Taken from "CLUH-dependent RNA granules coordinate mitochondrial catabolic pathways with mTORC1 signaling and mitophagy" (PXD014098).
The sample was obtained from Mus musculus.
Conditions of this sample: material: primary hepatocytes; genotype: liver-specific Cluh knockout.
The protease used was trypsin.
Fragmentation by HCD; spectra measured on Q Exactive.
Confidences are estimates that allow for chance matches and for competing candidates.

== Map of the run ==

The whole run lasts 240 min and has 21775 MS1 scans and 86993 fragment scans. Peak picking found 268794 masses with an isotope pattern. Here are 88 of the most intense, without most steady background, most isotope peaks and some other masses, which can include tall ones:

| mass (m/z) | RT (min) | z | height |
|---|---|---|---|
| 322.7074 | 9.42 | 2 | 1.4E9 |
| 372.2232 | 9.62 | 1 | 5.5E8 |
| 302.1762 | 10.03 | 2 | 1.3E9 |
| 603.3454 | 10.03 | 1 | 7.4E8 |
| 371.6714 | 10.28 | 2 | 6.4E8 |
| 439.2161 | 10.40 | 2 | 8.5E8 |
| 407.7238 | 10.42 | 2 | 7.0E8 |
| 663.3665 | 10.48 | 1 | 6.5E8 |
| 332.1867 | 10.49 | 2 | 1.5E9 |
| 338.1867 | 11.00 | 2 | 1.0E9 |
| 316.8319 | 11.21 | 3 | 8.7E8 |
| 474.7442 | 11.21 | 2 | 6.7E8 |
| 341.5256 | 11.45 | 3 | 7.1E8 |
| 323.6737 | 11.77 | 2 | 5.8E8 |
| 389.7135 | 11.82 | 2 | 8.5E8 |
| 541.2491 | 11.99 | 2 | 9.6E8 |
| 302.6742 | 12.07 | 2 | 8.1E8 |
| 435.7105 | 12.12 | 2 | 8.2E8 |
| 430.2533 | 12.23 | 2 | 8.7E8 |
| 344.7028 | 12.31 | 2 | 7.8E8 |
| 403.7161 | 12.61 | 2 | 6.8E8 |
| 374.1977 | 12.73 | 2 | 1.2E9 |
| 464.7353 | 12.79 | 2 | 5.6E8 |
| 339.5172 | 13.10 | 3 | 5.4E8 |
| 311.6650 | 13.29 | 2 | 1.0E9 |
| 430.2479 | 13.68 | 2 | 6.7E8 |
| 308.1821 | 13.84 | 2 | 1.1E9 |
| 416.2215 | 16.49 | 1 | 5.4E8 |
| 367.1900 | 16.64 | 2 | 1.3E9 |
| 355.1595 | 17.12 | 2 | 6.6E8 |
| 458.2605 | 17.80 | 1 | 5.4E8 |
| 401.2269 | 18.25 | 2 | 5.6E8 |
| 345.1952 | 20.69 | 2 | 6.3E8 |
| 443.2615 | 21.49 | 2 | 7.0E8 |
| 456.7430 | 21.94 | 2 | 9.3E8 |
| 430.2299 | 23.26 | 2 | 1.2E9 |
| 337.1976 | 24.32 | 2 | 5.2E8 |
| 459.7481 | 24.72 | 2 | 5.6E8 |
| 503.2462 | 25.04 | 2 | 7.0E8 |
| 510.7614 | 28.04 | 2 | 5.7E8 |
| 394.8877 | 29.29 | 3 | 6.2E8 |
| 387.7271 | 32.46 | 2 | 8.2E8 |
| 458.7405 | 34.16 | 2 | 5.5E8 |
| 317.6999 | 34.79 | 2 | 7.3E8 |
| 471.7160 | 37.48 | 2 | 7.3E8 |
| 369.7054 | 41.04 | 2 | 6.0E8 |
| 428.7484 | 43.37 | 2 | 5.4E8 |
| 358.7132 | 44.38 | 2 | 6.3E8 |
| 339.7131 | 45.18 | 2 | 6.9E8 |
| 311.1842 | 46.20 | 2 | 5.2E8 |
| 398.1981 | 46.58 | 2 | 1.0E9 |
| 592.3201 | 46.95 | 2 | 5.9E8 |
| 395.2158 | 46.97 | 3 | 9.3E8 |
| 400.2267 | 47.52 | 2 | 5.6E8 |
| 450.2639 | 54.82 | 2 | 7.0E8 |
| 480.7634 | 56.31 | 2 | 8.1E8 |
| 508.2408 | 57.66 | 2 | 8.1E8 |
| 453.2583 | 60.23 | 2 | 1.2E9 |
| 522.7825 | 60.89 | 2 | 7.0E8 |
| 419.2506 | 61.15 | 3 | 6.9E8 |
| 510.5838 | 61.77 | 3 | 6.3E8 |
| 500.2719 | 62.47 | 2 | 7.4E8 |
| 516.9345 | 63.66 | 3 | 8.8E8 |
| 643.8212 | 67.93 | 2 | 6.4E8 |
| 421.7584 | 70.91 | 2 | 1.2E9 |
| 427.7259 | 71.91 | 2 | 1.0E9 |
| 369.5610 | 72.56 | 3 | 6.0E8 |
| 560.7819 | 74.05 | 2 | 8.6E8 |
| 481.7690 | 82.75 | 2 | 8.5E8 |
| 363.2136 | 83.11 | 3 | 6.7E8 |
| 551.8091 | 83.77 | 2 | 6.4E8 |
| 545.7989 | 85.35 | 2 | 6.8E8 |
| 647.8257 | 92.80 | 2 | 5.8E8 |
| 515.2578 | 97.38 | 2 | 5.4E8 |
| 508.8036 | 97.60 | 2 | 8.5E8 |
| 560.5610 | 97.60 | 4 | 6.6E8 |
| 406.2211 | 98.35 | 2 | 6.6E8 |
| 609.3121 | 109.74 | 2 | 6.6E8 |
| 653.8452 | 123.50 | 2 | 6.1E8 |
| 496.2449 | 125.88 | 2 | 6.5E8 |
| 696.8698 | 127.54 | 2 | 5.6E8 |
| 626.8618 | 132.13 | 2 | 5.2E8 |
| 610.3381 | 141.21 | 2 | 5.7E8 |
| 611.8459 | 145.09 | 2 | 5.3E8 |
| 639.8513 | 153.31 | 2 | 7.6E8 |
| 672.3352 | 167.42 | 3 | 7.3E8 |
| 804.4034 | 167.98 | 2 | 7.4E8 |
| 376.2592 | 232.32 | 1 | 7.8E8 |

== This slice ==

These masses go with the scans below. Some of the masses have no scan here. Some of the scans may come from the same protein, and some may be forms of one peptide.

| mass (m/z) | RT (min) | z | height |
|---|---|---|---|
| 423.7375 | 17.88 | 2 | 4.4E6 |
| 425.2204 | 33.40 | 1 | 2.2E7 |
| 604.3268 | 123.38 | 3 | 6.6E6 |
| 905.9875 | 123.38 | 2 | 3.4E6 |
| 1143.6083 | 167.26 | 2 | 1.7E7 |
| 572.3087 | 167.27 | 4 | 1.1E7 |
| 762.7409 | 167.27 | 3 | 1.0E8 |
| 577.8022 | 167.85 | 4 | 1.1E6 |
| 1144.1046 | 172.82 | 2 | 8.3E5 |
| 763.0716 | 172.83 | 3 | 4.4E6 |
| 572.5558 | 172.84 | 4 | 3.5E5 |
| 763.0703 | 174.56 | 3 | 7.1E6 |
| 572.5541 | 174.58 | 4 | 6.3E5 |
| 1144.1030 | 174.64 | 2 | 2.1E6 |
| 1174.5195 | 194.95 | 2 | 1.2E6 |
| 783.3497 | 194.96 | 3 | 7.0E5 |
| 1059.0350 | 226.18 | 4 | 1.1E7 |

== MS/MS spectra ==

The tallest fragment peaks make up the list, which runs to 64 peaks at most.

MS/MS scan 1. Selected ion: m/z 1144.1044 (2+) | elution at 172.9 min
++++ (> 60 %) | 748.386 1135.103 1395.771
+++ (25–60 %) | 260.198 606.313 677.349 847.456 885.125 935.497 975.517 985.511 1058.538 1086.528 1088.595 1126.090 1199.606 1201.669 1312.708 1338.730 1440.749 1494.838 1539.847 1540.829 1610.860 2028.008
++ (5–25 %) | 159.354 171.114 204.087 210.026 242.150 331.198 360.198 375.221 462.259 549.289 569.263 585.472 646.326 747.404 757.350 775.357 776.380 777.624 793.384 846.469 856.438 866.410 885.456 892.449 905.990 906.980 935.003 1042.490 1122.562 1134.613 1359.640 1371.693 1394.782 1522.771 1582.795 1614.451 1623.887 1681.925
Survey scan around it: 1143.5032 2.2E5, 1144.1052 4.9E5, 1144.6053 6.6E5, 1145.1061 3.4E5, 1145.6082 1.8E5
Match: VAFTGSTEVGHLIQVAAGSSN(+0.98)LK
Est. probability: 99%
Fragment annotation: 171.114 = b2 | 242.150 = internal IQ | 260.198 = y2 | 375.221 = y3 | 462.259 = y4 | 549.289 = y5 | 606.313 = y6 | 646.326 = b7-H2O | 677.349 = y7 | 748.386 = y8 | 775.357 = b8-H2O | 793.384 = b8 | 847.456 = y9 | 892.449 = b9 | 935.003 = y19^2 | 975.517 = y10 | 985.511 = y20^2 | 1058.538 = a11 | 1086.528 = b11 | 1088.595 = y11 | 1135.103 = prec-H2O^2 | 1199.606 = b12 | 1201.669 = y12 | 1312.708 = b13 | 1338.730 = y13 | 1395.771 = y14 | 1440.749 = b14 | 1494.838 = y15 | 1522.771 = b15-NH3 | 1539.847 = b15 | 1610.860 = b16 | 1623.887 = y16 | 1681.925 = b17 | 2028.008 = b21

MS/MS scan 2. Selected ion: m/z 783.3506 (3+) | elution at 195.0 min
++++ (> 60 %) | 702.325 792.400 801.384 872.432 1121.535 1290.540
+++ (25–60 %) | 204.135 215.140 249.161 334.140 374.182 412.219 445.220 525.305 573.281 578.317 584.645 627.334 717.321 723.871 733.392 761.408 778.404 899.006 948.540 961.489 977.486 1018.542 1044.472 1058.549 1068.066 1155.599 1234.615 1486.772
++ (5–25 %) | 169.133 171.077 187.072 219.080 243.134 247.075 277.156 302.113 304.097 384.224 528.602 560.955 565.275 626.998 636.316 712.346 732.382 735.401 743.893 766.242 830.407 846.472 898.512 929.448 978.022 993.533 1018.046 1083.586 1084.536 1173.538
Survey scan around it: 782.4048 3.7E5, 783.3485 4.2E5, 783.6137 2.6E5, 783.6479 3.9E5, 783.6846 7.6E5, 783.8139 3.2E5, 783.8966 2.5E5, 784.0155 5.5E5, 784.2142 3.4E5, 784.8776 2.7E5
Match: SPNIIMSDADMDWAVEQAHFA
Est. probability: 99%
Fragment annotation: 374.182 = y3 | 384.224 = a4 | 412.219 = b4 | 445.220 = y4 | 525.305 = b5 | 573.281 = y5 | 702.325 = y6 | 801.384 = y7 | 872.432 = y8 | 929.448 = b9 | 1044.472 = b10 | 1173.538 = y10 | 1290.540 = b12

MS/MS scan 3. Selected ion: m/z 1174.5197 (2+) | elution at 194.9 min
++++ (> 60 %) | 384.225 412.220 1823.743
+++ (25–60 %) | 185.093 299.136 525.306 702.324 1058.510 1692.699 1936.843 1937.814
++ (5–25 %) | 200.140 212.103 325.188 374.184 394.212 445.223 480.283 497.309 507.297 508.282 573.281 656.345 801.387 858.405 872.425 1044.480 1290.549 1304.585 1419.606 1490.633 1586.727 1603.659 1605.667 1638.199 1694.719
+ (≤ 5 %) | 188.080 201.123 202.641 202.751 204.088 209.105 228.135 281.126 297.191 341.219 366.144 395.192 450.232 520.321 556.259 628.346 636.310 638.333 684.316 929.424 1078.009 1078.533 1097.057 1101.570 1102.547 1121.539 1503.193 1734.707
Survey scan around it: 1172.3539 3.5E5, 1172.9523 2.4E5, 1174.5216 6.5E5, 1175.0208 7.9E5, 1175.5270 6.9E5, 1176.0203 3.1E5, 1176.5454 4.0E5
Same neutral mass as scan 2, at another charge and at about the same time. Shared peaks include scan 2's b10, b12, y3, y4, y5, y6, y7 and y8.
Match: SPNIIMSDADMDWAVEQAHFA
Est. probability: 99%
Fragment annotation: 185.093 = b2 | 200.140 = internal NI-CO | 209.105 = internal AH | 212.103 = internal PN | 228.135 = internal NI | 281.126 = b3-H2O | 299.136 = b3 | 325.188 = internal PNI | 341.219 = internal NII | 374.184 = y3 | 384.225 = a4 | 394.212 = b4-H2O | 395.192 = b4-NH3 | 412.220 = b4 | 445.223 = y4 | 497.309 = a5 | 507.297 = b5-H2O | 508.282 = b5-NH3 | 525.306 = b5 | 556.259 = y5-NH3 | 573.281 = y5 | 638.333 = b6-H2O | 656.345 = b6 | 684.316 = y6-H2O | 702.324 = y6 | 801.387 = y7 | 858.405 = b8 | 872.425 = y8 | 1044.480 = b10 | 1058.510 = y9 | 1290.549 = b12 | 1304.585 = y11 | 1419.606 = y12 | 1490.633 = y13 | 1605.667 = y14 | 1692.699 = y15 | 1823.743 = y16 | 1936.843 = y17

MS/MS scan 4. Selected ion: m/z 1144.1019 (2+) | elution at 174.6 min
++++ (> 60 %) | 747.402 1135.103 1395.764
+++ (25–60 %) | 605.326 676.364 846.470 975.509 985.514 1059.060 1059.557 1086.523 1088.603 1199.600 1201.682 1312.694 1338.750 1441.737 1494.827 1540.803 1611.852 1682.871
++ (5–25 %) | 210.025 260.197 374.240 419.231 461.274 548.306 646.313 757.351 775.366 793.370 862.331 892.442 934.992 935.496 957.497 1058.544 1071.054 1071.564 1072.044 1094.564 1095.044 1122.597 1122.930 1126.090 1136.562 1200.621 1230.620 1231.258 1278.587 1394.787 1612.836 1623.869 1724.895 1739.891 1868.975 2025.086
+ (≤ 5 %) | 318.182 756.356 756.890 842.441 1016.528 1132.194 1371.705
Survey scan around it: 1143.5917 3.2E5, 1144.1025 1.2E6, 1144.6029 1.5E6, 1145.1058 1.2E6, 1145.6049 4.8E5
Same precursor as scan 1, but 2 min later. A modification may sit on another residue here, which would move the fragments between the two sites. Shared peaks include that scan's y11, y12, y13, y14, y15, y16, y19^2 and y20^2.
Match: VAFTGSTEVGHLIQ(+0.98)VAAGSSNLK
Est. probability: 99%
Fragment annotation: 260.197 = y2 | 318.182 = b3 | 374.240 = y3 | 419.231 = b4 | 461.274 = y4 | 548.306 = y5 | 605.326 = y6 | 646.313 = b7-H2O | 676.364 = y7 | 747.402 = y8 | 775.366 = b8-H2O | 793.370 = b8 | 846.470 = y9 | 892.442 = b9 | 934.992 = y19^2 | 957.497 = b20^2 | 975.509 = y10 | 985.514 = y20^2 | 1059.060 = y21^2 | 1059.557 = y21^2 isotope | 1071.054 = b22^2 | 1071.564 = y11-NH3 | 1086.523 = b11 | 1088.603 = y11 | 1094.564 = y22^2 | 1135.103 = prec-H2O^2 | 1199.600 = b12 | 1201.682 = y12 | 1312.694 = b13 | 1338.750 = y13 | 1395.764 = y14 | 1441.737 = b14 | 1494.827 = y15 | 1540.803 = b15 | 1611.852 = b16 | 1623.869 = y16 | 1682.871 = b17 | 1739.891 = b18 | 1868.975 = y19

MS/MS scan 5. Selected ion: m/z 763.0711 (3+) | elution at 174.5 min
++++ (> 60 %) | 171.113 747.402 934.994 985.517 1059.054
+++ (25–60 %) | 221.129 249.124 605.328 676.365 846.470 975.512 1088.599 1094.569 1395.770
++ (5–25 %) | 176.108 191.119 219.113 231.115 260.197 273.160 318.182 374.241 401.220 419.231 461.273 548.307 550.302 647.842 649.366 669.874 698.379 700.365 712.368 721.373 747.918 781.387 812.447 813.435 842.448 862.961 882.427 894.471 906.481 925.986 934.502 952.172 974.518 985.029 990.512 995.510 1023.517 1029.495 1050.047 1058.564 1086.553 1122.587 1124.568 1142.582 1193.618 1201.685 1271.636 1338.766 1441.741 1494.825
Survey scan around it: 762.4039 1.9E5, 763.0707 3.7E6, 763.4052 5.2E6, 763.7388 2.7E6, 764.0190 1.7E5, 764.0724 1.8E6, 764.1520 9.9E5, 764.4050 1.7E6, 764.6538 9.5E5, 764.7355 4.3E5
Same neutral mass as scan 4, at another charge and at about the same time. Recurring here: that scan's y11, y12, y14, y15, y19^2, y20^2, y21^2 and y22^2.
Match: VAFTGSTEVGHLIQ(+0.98)VAAGSSNLK
Est. probability: 99%
Fragment annotation: 171.113 = b2 | 191.119 = internal AF-CO | 219.113 = internal AF | 221.129 = internal FT-CO | 231.115 = internal FT-H2O | 249.124 = internal FT | 260.197 = y2 | 318.182 = b3 | 374.241 = y3 | 401.220 = b4-H2O | 419.231 = b4 | 461.273 = y4 | 548.307 = y5 | 605.328 = y6 | 647.842 = b13-H2O^2 | 669.874 = y13^2 | 676.365 = y7 | 698.379 = y14^2 | 712.368 = b14-H2O^2 | 721.373 = b14^2 | 747.402 = y8 | 747.918 = y15^2 | 812.447 = y16^2 | 846.470 = y9 | 862.961 = y17^2 | 906.481 = y18^2 | 925.986 = y19-H2O^2 | 934.994 = y19^2 | 975.512 = y10 | 985.517 = y20^2 | 1050.047 = y21-H2O^2 | 1059.054 = y21^2 | 1088.599 = y11 | 1094.569 = y22^2 | 1201.685 = y12 | 1395.770 = y14 | 1441.741 = b14 | 1494.825 = y15

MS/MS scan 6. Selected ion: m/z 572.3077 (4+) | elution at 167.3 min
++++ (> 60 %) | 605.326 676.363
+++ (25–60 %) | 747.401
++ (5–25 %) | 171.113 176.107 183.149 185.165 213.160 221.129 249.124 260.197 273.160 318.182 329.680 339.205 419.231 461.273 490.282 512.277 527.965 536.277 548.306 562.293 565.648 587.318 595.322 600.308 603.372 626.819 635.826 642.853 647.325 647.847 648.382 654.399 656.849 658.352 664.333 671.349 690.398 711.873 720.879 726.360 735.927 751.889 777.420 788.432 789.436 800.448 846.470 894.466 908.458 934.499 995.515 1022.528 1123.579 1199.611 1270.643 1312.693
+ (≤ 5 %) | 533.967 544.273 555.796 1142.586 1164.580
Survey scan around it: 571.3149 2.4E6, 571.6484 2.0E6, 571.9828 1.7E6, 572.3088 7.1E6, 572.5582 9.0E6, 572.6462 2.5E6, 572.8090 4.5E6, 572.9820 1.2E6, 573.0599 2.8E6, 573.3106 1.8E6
Against scan 4, this peptide measures about 0.99 Da lighter. Shared peaks include scan 4's b13, y2, y4, y5, y6, y7, y8 and y9. Shifted by that mass, divided by the ion's charge: scan 4's y19^2 to 934.499.
Match: VAFTGSTEVGHLIQVAAGSSNLK
Est. probability: 99%
Fragment annotation: 171.113 = b2 | 221.129 = internal FT-CO | 249.124 = internal FT | 260.197 = y2 | 318.182 = b3 | 329.680 = y7-H2O^2 | 419.231 = b4 | 461.273 = y4 | 548.306 = y5 | 587.318 = y6-H2O | 600.308 = b12^2 | 605.326 = y6 | 647.847 = b13-H2O^2 | 656.849 = b13^2 | 658.352 = y7-H2O | 664.333 = b7 | 676.363 = y7 | 711.873 = b14-H2O^2 | 720.879 = b14^2 | 747.401 = y8 | 846.470 = y9 | 934.499 = y19^2 | 1199.611 = b12 | 1312.693 = b13
Probable co-eluting peptide: IVPLQGAQMLQM(+15.99)LEK [z=3] - 213.160 = b2 | 536.277 = y4 | 777.420 = y6 | 908.458 = y7 | 1164.580 = y10

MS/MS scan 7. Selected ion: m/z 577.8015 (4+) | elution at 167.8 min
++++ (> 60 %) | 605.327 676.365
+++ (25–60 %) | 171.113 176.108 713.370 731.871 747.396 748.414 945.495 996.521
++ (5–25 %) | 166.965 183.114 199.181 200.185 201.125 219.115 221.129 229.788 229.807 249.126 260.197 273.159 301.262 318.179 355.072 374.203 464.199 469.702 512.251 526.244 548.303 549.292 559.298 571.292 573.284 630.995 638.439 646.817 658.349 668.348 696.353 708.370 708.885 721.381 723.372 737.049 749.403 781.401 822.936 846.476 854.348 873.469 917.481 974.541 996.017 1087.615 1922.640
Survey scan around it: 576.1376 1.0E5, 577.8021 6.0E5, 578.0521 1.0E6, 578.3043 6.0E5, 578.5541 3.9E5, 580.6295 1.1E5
Compared with scan 6, the neutral mass is about 21.98 Da heavier. Shared peaks include scan 6's b2, b3, y2, y5, y6, y7, y8 and y9. Moved by the same mass, divided by the ion's charge: scan 6's b14^2 to 731.871, y19^2 to 945.495.
Match: VAFTGSTEVGHLIQVAAGSSNLK plus a sodium ion in place of a proton (+21.982 Da), site not determined
Est. probability: 90%
Fragment annotation: 171.113 = b2 | 219.115 = internal AF | 221.129 = internal FT-CO | 249.126 = internal FT | 260.197 = y2 | 318.179 = b3 | 374.203 = y8^2 | 548.303 = y5 | 605.327 = y6 | 658.349 = y7-H2O | 676.365 = y7 | 713.370 = y21^3 | 731.871 = b14^2 | 737.049 = y22^3 | 747.396 = y8 | 781.401 = b15^2 | 822.936 = y16^2 | 846.476 = y9 | 873.469 = y17^2 | 945.495 = y19^2 | 974.541 = y10 | 996.017 = y20^2 | 1087.615 = y11

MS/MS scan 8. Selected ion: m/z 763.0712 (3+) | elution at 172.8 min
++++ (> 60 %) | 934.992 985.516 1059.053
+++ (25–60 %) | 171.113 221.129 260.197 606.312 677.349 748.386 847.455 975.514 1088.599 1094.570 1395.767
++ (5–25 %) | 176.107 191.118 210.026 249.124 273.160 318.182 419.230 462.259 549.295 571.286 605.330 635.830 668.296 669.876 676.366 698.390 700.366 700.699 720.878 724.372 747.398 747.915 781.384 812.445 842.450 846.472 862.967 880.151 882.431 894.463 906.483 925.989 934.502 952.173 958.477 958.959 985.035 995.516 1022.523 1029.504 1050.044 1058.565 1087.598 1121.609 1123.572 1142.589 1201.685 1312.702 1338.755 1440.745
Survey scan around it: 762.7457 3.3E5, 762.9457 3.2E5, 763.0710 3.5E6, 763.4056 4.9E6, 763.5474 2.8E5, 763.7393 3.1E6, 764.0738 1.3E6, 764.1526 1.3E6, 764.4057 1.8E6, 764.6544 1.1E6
Same precursor as scan 5, but 2 min earlier. A modification may sit on another residue here, which would move the fragments between the two sites. The peaks in common include scan 5's y15^2, y16^2, y17^2, y18^2, y19^2, y20^2, y21^2 and y22^2.
Match: VAFTGSTEVGHLIQVAAGSSN(+0.98)LK
Est. probability: 98%
Fragment annotation: 171.113 = b2 | 221.129 = internal FT-CO | 249.124 = internal FT | 260.197 = y2 | 318.182 = b3 | 419.230 = b4 | 462.259 = y4 | 549.295 = y5 | 606.312 = y6 | 669.876 = y13^2 | 677.349 = y7 | 698.390 = y14^2 | 720.878 = b14^2 | 747.915 = y15^2 | 748.386 = y8 | 812.445 = y16^2 | 847.455 = y9 | 862.967 = y17^2 | 906.483 = y18^2 | 925.989 = y19-H2O^2 | 934.992 = y19^2 | 975.514 = y10 | 985.516 = y20^2 | 1050.044 = y21-H2O^2 | 1059.053 = y21^2 | 1088.599 = y11 | 1094.570 = y22^2 | 1201.685 = y12 | 1312.702 = b13 | 1338.755 = y13 | 1395.767 = y14 | 1440.745 = b14

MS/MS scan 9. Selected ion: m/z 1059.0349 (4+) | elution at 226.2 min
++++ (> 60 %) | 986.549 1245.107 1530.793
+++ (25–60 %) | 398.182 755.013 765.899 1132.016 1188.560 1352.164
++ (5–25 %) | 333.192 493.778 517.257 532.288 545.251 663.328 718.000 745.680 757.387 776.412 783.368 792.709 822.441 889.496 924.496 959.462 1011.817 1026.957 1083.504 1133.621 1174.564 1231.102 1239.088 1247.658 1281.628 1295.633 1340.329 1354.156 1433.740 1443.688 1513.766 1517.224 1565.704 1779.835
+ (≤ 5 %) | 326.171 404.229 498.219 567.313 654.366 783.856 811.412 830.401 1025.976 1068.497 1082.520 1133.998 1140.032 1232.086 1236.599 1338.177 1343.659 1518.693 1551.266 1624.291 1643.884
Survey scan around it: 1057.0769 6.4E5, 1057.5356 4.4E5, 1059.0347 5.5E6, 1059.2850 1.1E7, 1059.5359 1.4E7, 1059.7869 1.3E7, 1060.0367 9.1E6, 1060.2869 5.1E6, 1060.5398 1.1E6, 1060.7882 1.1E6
Match: TIPIDGDFFSYTRHEPVGVC(+57.02)GQIIPWNFPLLMQAWK
Est. probability: 90%
Fragment annotation: 326.171 = internal PID | 333.192 = y2 | 398.182 = internal PWN | 404.229 = y3 | 493.778 = y8^2 | 498.219 = internal PIDGD | 532.288 = y4 | 545.251 = internal PWNF | 567.313 = y9^2 | 654.366 = internal PLLMQA | 663.328 = y5 | 757.387 = y12-NH3^2 | 765.899 = y12^2 | 776.412 = y6 | 822.441 = y13^2 | 889.496 = y7 | 986.549 = y8 | 1133.621 = y9 | 1239.088 = b22^2 | 1247.658 = y10 | 1295.633 = b23^2 | 1340.329 = y34^3 | 1343.659 = b24-NH3^2 | 1352.164 = b24^2 | 1433.740 = y11 | 1513.766 = y12-NH3 | 1530.793 = y12 | 1624.291 = b28^2 | 1643.884 = y13 | 1779.835 = b15

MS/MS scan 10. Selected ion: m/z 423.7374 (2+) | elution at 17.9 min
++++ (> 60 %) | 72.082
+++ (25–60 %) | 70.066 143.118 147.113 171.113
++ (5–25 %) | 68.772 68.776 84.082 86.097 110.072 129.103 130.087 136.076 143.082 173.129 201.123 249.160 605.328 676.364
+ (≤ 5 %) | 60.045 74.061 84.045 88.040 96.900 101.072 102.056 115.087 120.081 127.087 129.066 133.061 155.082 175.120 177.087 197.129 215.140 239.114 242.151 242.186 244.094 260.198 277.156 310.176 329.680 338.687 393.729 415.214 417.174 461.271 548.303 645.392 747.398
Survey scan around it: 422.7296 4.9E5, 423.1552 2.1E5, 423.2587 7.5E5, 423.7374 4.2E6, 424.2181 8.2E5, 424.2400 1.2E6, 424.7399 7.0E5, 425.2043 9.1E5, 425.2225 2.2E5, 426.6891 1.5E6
Compared with scan 6, the neutral mass is about 1439.74 Da lighter. The peaks in common include scan 6's b2, y2, y4, y5, y6, y7 and y8.
Match: VAAGSSNLK
Est. probability: 99%
Fragment annotation: 60.045 = immonium S | 72.082 = immonium V | 84.082 = immonium K-NH3 | 86.097 = immonium L/I | 101.072 = internal AG-CO | 115.087 = internal AA-CO | 129.066 = internal AG | 129.103 = y1-H2O | 130.087 = y1-NH3 | 143.082 = internal AA | 143.118 = a2 | 147.113 = y1 | 171.113 = b2 | 242.151 = b3 | 242.186 = y2-H2O | 260.198 = y2 | 329.680 = y7-H2O^2 | 338.687 = y7^2 | 461.271 = y4 | 548.303 = y5 | 605.328 = y6 | 676.364 = y7 | 747.398 = y8

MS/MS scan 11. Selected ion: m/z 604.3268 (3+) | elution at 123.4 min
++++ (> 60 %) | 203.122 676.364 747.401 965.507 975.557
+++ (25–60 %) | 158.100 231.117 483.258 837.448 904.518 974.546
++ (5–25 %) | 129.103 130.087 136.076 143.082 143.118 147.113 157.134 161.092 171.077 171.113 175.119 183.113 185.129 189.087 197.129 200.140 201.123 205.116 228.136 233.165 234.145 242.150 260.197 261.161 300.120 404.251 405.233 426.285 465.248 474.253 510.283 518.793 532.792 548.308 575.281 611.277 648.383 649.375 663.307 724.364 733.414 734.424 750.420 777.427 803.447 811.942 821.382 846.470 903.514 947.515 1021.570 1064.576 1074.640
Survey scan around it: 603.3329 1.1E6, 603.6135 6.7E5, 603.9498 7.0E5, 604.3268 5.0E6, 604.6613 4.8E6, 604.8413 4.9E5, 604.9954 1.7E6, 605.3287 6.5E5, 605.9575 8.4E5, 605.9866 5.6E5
Compared with scan 6, the neutral mass is about 475.24 Da lighter. The peaks in common include scan 6's y2, y5, y7, y8 and y9. Moved by the same mass, divided by the ion's charge: scan 6's b7 to 189.087 (b2 here), b12 to 724.364 (b7 here), b13 to 837.448 (b8 here), b14^2 to 483.258 (b9^2 here).
Match: STEVGHLIQVAAGSSNLK
Est. probability: 99%
Fragment annotation: 129.103 = y1-H2O | 130.087 = y1-NH3 | 143.082 = internal AA | 143.118 = internal VA-CO | 147.113 = y1 | 161.092 = a2 | 171.077 = b2-H2O | 171.113 = internal VA | 189.087 = b2 | 200.140 = internal QV-CO | 228.136 = internal QV | 242.150 = internal IQ | 260.197 = y2 | 300.120 = b3-H2O | 474.253 = b9-H2O^2 | 483.258 = b9^2 | 532.792 = b10^2 | 548.308 = y5 | 611.277 = b6 | 676.364 = y7 | 724.364 = b7 | 747.401 = y8 | 811.942 = y16^2 | 837.448 = b8 | 846.470 = y9 | 965.507 = b9 | 1064.576 = b10

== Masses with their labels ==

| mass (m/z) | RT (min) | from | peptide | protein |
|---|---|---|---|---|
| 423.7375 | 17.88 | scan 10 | VAAGSSNLK | Aldh2 |
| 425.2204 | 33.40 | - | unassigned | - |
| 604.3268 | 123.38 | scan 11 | STEVGHLIQVAAGSSNLK | Aldh2 |
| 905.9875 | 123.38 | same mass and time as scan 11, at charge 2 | STEVGHLIQVAAGSSNLK | Aldh2 |
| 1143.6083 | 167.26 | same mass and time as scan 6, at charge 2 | VAFTGSTEVGHLIQVAAGSSNLK | Aldh2 |
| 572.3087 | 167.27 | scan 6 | VAFTGSTEVGHLIQVAAGSSNLK | Aldh2 |
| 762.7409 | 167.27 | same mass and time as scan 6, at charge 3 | VAFTGSTEVGHLIQVAAGSSNLK | Aldh2 |
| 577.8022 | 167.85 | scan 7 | VAFTGSTEVGHLIQVAAGSSNLK with a sodium ion in place of a proton (+21.982 Da); the site is not settled | Aldh2 |
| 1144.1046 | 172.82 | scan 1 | VAFTGSTEVGHLIQVAAGSSN(+0.98)LK | Aldh2 |
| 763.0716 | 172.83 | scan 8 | VAFTGSTEVGHLIQVAAGSSN(+0.98)LK | Aldh2 |
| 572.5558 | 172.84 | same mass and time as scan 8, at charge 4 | VAFTGSTEVGHLIQVAAGSSN(+0.98)LK | Aldh2 |
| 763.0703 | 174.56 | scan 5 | VAFTGSTEVGHLIQ(+0.98)VAAGSSNLK | Aldh2 |
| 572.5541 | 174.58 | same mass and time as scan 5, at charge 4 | VAFTGSTEVGHLIQ(+0.98)VAAGSSNLK | Aldh2 |
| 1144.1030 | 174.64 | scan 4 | VAFTGSTEVGHLIQ(+0.98)VAAGSSNLK | Aldh2 |
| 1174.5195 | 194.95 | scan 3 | SPNIIMSDADMDWAVEQAHFA | Aldh2 |
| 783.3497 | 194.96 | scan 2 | SPNIIMSDADMDWAVEQAHFA | Aldh2 |
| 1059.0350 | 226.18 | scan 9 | TIPIDGDFFSYTRHEPVGVC(+57.02)GQIIPWNFPLLMQAWK | Aldh2 |

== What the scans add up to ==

- Scans 1, 2, 3, 4, 5, 6, 7, 8, 9, 10 and 11: 5 peptides of Aldehyde dehydrogenase, mitochondrial (Aldh2, P47738). These scans cover residues 162-197, 260-282 and 292-312 of its 519 residues.